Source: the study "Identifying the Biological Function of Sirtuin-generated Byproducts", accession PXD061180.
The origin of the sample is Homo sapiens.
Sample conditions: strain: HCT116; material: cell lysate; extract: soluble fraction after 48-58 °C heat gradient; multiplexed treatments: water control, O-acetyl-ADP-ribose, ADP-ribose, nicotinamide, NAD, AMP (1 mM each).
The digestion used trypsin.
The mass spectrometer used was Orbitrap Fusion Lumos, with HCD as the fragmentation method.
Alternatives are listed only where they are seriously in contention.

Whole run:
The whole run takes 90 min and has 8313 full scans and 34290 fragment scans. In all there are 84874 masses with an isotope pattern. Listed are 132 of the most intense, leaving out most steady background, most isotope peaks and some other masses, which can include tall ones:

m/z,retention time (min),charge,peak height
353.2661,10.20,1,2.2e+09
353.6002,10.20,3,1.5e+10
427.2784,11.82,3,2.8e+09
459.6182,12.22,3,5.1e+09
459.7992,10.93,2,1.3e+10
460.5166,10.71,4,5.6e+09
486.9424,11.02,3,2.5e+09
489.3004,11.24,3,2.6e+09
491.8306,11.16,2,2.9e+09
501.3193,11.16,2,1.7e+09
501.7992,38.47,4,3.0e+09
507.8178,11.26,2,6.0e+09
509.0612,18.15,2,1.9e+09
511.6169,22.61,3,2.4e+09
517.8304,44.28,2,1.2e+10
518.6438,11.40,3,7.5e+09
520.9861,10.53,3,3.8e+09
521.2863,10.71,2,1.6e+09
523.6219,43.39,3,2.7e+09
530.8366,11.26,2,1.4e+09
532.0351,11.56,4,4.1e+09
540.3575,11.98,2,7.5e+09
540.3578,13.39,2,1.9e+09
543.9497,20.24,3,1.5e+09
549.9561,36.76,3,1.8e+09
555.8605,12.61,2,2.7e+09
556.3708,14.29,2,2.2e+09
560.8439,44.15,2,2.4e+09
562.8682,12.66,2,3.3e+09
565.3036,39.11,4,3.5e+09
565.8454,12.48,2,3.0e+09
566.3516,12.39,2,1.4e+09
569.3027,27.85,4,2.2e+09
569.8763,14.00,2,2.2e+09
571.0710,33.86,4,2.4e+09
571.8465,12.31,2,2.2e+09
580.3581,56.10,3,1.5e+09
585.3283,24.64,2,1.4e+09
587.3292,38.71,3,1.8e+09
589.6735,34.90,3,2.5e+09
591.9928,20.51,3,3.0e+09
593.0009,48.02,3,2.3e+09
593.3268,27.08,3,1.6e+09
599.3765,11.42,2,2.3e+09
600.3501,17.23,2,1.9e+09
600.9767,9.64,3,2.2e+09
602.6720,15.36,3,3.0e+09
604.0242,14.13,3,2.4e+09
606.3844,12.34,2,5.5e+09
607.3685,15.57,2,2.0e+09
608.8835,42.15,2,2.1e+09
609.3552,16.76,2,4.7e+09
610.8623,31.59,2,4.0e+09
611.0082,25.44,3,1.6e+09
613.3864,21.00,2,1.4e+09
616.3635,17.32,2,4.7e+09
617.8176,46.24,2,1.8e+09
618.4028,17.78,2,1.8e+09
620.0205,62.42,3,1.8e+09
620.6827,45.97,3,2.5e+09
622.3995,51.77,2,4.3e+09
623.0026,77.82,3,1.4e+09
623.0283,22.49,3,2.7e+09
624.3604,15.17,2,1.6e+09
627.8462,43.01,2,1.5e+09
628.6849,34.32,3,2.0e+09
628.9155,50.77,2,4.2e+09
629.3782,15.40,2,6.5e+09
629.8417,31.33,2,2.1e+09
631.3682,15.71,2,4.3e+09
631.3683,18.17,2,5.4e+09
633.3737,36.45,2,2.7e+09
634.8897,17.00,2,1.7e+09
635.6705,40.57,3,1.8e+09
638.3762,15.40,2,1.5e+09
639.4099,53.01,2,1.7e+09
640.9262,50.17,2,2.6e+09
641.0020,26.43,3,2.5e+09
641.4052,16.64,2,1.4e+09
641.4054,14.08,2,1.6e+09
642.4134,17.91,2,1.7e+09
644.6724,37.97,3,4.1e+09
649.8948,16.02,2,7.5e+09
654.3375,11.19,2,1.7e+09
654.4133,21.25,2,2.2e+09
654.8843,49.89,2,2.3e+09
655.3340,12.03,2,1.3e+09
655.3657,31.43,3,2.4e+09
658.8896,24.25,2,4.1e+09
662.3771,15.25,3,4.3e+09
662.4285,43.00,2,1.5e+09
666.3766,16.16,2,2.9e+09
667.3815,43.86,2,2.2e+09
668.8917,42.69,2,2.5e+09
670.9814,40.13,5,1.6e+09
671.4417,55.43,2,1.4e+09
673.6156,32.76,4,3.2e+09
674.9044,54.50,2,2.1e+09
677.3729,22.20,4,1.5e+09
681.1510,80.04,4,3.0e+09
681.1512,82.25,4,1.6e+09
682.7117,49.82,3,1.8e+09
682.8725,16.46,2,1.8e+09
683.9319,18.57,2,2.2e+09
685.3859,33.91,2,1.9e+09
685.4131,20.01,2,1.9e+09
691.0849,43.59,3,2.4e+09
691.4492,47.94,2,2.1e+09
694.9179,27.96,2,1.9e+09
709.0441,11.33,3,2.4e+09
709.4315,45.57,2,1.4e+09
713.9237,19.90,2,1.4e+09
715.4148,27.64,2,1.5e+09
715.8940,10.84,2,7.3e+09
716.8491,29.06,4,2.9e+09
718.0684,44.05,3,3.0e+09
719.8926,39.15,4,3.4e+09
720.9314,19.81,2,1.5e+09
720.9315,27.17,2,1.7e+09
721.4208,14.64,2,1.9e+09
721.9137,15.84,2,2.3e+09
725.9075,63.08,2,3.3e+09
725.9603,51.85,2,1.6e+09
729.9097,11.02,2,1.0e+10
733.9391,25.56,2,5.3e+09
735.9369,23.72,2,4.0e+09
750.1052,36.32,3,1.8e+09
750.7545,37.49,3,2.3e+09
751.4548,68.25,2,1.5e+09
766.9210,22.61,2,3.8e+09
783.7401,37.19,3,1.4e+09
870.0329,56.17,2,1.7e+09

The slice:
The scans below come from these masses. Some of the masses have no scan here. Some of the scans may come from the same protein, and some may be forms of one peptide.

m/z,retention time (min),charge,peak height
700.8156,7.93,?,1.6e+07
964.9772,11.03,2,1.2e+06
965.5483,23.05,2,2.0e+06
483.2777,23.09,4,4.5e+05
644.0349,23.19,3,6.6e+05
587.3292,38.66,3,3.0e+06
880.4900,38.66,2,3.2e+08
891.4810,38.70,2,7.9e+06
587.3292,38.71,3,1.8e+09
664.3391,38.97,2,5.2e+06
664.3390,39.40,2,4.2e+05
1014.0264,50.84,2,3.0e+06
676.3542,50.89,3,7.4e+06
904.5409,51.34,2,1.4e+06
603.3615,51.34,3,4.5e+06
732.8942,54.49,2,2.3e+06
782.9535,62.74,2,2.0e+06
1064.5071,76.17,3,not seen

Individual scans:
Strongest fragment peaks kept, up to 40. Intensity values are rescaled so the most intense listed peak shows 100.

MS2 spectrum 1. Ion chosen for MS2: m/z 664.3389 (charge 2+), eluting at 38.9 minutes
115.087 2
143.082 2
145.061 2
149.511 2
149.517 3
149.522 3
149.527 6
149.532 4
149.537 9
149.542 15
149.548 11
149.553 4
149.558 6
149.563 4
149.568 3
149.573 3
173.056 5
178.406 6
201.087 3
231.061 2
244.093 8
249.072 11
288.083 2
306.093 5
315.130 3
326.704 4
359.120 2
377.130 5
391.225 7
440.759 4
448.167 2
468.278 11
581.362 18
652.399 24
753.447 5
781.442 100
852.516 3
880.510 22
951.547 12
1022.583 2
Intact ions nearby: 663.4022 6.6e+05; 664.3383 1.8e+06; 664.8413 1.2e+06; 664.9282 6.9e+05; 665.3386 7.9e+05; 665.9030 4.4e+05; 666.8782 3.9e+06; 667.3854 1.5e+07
Peak annotations:
249.072 → y2 +DD
306.093 → y3 +G
377.130 → y4 +A
448.167 → y5 +A
468.278 → b1 +[+304.2071]-Y
581.362 → b2 +L
652.399 → b3 +A
781.442 → b4 +E
880.510 → b5 +V
951.547 → b6 +A
1022.583 → b7 +A
231.061 → y2-H2O
288.083 → y3-H2O
359.120 → y4-H2O
753.447 → a4
852.516 → a5
115.087 → int. AA-CO
143.082 → int. AA
145.061 → int. GD-CO
173.056 → int. GD
201.087 → int. AE
244.093 → int. AGD
315.130 → int. AAGD
Match: [+304.2071]-YLAEVAAGDD, secure

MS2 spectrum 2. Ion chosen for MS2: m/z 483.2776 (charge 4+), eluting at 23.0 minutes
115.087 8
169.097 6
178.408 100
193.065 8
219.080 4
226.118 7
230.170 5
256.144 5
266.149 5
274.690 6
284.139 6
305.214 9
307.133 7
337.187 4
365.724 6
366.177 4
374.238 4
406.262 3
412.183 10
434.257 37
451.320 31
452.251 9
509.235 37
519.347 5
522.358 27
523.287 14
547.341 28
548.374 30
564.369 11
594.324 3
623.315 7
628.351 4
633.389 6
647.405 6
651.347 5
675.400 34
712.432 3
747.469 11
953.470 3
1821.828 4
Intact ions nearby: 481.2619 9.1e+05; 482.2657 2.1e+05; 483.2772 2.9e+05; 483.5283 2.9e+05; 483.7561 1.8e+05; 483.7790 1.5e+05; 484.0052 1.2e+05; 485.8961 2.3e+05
Peak annotations:
451.320 → y1 +K[+304.2071]
522.358 → y2 +A
747.469 → y4 +PQ
374.238 → y4^2+
628.351 → y10^2+
434.257 → b1 +[+304.2071]-E
547.341 → b2 +L
675.400 → b3 +Q
633.389 → y3-NH3
365.724 → y4-NH3^2+
406.262 → a1
519.347 → a2
647.405 → a3
266.149 → int. PPA
337.187 → int. PPAA
412.183 → int. DPQA
509.235 → int. PPAAGD
305.214 → cleaved tag
Match: [+304.2071]-ELQPPAAGDPQAK[+304.2071], secure

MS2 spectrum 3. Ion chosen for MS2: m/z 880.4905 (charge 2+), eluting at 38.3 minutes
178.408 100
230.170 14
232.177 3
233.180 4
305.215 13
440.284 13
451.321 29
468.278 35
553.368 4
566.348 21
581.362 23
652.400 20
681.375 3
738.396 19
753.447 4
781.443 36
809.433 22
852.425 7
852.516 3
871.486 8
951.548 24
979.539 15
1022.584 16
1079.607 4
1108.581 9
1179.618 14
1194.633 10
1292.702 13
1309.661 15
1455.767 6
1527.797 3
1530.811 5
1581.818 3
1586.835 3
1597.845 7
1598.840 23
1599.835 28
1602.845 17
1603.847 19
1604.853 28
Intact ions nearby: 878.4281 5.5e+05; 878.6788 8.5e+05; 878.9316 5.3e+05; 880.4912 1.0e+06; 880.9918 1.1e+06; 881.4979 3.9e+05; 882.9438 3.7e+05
Relative to scan 1, the neutral mass is about 432.30 Da heavier. Recurring here: scan 1's b1, b2, b3, b4, b6 and b7. Moved by the same mass: scan 1's y2 to 681.375 (y3 here), y3 to 738.396 (y4 here), y4 to 809.433 (y5 here).
Peak annotations:
451.321 → y1 +K[+304.2071]
566.348 → y2 +D
681.375 → y3 +D
738.396 → y4 +G
809.433 → y5 +A
979.539 → y7 +VA
1108.581 → y8 +E
1179.618 → y9 +A
1292.702 → y10 +L
468.278 → b1 +[+304.2071]-Y
581.362 → b2 +L
652.400 → b3 +A
781.443 → b4 +E
951.548 → b6 +VA
1022.584 → b7 +A
1079.607 → b8 +G
1194.633 → b9 +D
1309.661 → b10 +D
440.284 → a1
553.368 → a2
753.447 → a4
871.486 → parent-H2O^2+
305.215 → cleaved tag
Match: [+304.2071]-YLAEVAAGDDK[+304.2071], secure

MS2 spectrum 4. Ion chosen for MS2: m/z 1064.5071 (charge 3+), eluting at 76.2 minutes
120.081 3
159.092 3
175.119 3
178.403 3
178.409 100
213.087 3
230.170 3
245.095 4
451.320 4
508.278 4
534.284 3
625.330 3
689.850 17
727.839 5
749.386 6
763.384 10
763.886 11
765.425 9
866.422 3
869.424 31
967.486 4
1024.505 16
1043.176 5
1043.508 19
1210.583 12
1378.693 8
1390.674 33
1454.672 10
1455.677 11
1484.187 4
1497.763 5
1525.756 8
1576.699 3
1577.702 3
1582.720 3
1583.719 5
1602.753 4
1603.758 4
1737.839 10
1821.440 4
Peak annotations:
175.119 → y1 +R
765.425 → y6
967.486 → y8 +SD
1024.505 → y9 +G
1210.583 → y10 +W
1454.672 → y12 +PM[+15.9949]
727.839 → y12^2+
534.284 → b2 +[+304.2071]-ND
508.278 → b6^2+
625.330 → b8^2+ +FS
1378.693 → b9 +E
689.850 → b9^2+
1525.756 → b10 +F
763.384 → b10^2+
1737.839 → b12 +PD
869.424 → b12^2+
1390.674 → y12-CH4SO
1602.753 → y14-CH4SO
1497.763 → a10
1043.176 → parent-CH4SO^3+
120.081 → immonium F
159.092 → immonium W
763.886 → b10^2+ isotope
1455.677 → y12 isotope
1603.758 → y14-CH4SO isotope
Match: [+304.2071]-NDRPVEFSEFPDPM[+15.9949]WGSDYVQLSR, probable

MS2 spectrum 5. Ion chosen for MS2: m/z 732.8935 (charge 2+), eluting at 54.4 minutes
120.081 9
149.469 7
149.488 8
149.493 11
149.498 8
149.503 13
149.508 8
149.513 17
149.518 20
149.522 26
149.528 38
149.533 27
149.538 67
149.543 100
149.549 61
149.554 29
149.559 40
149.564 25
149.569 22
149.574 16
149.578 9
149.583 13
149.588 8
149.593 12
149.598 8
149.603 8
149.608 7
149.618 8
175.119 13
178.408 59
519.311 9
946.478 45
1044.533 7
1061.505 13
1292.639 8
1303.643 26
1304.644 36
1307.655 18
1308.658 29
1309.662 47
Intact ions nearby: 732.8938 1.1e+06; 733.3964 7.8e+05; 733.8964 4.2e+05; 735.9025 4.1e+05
Peak annotations:
175.119 → y1 +R
946.478 → y8
1061.505 → y9 +D
519.311 → b2 +[+304.2071]-VD
1044.533 → b7
120.081 → immonium F
Match: [+304.2071]-VDYGSFAFVR, probable

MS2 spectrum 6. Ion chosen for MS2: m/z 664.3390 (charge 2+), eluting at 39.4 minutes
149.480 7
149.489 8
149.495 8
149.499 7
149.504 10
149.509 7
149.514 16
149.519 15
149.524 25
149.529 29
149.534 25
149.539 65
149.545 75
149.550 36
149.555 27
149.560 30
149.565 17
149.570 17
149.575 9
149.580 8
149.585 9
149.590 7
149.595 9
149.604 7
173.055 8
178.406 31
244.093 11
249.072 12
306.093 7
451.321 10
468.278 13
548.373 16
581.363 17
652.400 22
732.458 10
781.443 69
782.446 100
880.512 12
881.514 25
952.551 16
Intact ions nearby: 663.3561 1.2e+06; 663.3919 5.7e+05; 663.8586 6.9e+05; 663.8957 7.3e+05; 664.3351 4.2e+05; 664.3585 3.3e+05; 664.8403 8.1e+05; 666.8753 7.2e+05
Same precursor as scan 1 and at about the same time. Shared peaks include scan 1's b1, b2, b3, b4, b5, y2 and y3.
Peak annotations:
249.072 → y2 +DD
306.093 → y3 +G
468.278 → b1 +[+304.2071]-Y
581.363 → b2 +L
652.400 → b3 +A
781.443 → b4 +E
880.512 → b5 +V
Match: [+304.2071]-YLAEVAAGDD, secure

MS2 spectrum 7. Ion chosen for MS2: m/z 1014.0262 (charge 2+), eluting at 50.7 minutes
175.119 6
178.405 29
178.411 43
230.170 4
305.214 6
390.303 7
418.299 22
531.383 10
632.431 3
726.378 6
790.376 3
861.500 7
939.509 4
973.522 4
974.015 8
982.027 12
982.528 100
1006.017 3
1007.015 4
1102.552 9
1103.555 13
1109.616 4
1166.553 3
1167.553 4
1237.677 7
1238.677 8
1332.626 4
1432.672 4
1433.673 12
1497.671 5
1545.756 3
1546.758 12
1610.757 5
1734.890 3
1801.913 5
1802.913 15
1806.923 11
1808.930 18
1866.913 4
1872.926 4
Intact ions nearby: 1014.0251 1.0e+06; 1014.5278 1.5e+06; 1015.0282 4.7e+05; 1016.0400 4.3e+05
Peak annotations:
175.119 → y1 +R
790.376 → y6
1166.553 → y9 +TFQ
418.299 → b1 +[+304.2071]-L
531.383 → b2 +I
632.431 → b3 +T
861.500 → b5 +ND
1109.616 → b7 +TF
1237.677 → b8 +Q
726.378 → y6-CH4SO
1102.552 → y9-CH4SO
1432.672 → y12-CH4SO
1545.756 → y13-CH4SO
390.303 → a1
982.027 → parent-CH4SO^2+
305.214 → cleaved tag
1167.553 → y9 isotope
1238.677 → b8 isotope
Match: [+304.2071]-LITNDTFQPEIM[+15.9949]ER, secure

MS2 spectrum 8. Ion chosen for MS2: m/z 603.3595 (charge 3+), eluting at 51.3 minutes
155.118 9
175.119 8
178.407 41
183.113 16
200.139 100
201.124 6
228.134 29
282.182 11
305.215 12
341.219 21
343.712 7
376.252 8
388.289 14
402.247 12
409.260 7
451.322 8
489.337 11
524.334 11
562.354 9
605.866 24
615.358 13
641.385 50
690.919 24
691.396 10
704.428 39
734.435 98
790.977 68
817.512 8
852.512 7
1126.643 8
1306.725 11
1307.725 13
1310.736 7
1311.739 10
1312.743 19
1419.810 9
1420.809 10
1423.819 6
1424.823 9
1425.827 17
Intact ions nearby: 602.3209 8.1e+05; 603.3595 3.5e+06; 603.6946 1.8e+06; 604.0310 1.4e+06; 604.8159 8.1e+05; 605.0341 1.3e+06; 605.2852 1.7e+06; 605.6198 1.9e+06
Peak annotations:
175.119 → y1 +R
402.247 → y4 +VGA
615.358 → y6 +NV
524.334 → y7^2+ +K[+304.2071]
605.866 → y8^2+ +Y
641.385 → y9^2+ +A
690.919 → y10^2+ +V
734.435 → y11^2+ +S
790.977 → y12^2+ +L
228.134 → b2 +NL
341.219 → b3 +L
200.139 → a2
183.113 → int. LS-H2O
201.124 → int. LS
305.215 → cleaved tag
Match: NLLSVAYK[+304.2071]NVVGAR, secure

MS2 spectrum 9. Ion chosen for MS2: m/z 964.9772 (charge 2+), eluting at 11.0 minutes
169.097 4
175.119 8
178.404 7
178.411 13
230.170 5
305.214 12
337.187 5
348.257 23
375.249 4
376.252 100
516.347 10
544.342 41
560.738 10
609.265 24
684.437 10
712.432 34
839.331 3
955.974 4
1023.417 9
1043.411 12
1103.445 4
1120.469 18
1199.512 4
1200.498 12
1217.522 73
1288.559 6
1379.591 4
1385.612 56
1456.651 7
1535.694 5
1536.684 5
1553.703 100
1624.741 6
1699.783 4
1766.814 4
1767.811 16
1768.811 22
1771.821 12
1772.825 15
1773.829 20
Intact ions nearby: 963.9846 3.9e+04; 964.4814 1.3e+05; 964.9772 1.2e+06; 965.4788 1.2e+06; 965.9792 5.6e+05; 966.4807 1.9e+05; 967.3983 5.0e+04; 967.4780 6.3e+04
Peak annotations:
175.119 → y1 +R
839.331 → y8
1023.417 → y10 +PS
1120.469 → y11 +P
560.738 → y11^2+
1217.522 → y12 +P
609.265 → y12^2+
1288.559 → y13 +A
1385.612 → y14 +P
1456.651 → y15 +A
1553.703 → y16 +P
376.252 → b1 +[+304.2071]-A
544.342 → b3 +PA
712.432 → b5 +PA
1103.445 → y11-NH3
1199.512 → y12-H2O
1200.498 → y12-NH3
1535.694 → y16-H2O
1536.684 → y16-NH3
348.257 → a1
516.347 → a3
684.437 → a5
955.974 → parent-H2O^2+
169.097 → int. PA
337.187 → int. PAPA
305.214 → cleaved tag
Match: [+304.2071]-APAPAPPPSGSTSC[+57.0215]GDR, secure

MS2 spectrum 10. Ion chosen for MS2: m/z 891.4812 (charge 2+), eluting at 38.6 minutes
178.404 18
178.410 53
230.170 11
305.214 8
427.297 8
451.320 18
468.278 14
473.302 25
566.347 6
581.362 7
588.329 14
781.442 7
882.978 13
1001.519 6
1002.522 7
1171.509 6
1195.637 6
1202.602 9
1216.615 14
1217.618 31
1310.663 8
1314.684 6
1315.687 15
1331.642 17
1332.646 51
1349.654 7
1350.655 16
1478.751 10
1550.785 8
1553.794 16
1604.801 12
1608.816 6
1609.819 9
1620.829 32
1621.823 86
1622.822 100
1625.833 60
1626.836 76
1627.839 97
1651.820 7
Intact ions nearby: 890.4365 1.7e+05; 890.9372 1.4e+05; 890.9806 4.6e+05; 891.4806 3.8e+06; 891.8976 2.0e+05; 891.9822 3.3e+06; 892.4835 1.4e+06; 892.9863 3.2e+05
Peak annotations:
451.320 → y1 +K[+304.2071]
566.347 → y2 +D
1001.519 → y7
1314.684 → y10 +LAE
468.278 → b1 +[+304.2071]-Y
581.362 → b2 +L
781.442 → b4 +AE
1216.615 → b9
1331.642 → b10 +D
305.214 → cleaved tag
1002.522 → y7 isotope
Match: [+304.2071]-YLAEVAAGDDK[+304.2071] plus a sodium ion in place of a proton (+21.982 Da), site not determined, uncertain

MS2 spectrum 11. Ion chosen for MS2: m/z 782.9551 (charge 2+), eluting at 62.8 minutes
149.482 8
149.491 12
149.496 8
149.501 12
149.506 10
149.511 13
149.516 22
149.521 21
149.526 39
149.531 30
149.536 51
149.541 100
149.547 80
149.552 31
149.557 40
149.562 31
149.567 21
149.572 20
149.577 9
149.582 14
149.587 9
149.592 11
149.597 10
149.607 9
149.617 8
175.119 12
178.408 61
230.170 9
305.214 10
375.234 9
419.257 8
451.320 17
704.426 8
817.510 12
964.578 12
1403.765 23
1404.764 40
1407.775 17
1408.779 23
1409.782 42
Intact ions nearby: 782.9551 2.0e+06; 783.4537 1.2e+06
Peak annotations:
175.119 → y1 +R
375.234 → y3 +SI
419.257 → b1 +[+304.2071]-N
704.426 → b4 +ATL
817.510 → b5 +L
964.578 → b6 +F
305.214 → cleaved tag
Match: [+304.2071]-NATLLFPESIR, probable

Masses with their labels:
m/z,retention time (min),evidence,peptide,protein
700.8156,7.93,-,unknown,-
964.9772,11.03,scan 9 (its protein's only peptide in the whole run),[+304.2071]-APAPAPPPSGSTSC[+57.0215]GDR,SCAF1 (rests on one peptide)
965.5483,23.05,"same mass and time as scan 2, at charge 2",[+304.2071]-ELQPPAAGDPQAK[+304.2071],TBC1D9B
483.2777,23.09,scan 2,[+304.2071]-ELQPPAAGDPQAK[+304.2071],TBC1D9B
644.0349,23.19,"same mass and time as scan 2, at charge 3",[+304.2071]-ELQPPAAGDPQAK[+304.2071],TBC1D9B
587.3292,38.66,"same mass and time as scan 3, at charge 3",[+304.2071]-YLAEVAAGDDK[+304.2071],YWHAZ
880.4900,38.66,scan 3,[+304.2071]-YLAEVAAGDDK[+304.2071],YWHAZ
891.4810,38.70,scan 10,[+304.2071]-YLAEVAAGDDK[+304.2071] with a sodium ion in place of a proton (+21.982 Da); the site is not settled (only a guess),"YWHAZ, if the peptide is right"
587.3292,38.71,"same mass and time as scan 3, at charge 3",[+304.2071]-YLAEVAAGDDK[+304.2071],YWHAZ
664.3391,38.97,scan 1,[+304.2071]-YLAEVAAGDD,YWHAZ
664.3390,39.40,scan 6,[+304.2071]-YLAEVAAGDD,YWHAZ
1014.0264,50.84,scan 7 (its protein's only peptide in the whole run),[+304.2071]-LITNDTFQPEIM[+15.9949]ER,ERBIN (rests on one peptide)
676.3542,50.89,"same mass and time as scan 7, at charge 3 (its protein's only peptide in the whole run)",[+304.2071]-LITNDTFQPEIM[+15.9949]ER,ERBIN (rests on one peptide)
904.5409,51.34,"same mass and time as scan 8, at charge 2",NLLSVAYK[+304.2071]NVVGAR,YWHAZ (or a close relative)
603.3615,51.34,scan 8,NLLSVAYK[+304.2071]NVVGAR,YWHAZ (or a close relative)
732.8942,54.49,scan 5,[+304.2071]-VDYGSFAFVR,MAP3K4
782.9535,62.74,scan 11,[+304.2071]-NATLLFPESIR,TBC1D9B
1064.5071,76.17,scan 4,[+304.2071]-NDRPVEFSEFPDPM[+15.9949]WGSDYVQLSR,MAP3K4

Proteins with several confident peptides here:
- Scans 1, 3, 6 and 8: 3 peptides of 14-3-3 protein zeta/delta (YWHAZ, P63104). These scans cover residues 42-55 and 128-138 of its 245 residues. 1 of the peptides could also come from a close relative. Scan 10 may belong here too.
- Scans 2 and 11: 2 peptides of TBC1 domain family member 9B (TBC1D9B, Q66K14). These scans cover residues 208-218 and 1098-1110 of its 1250 residues.
- Scans 4 and 5: 2 peptides of Mitogen-activated protein kinase kinase kinase 4 (MAP3K4, Q9Y6R4). These scans cover residues 303-312 and 564-587 of its 1608 residues.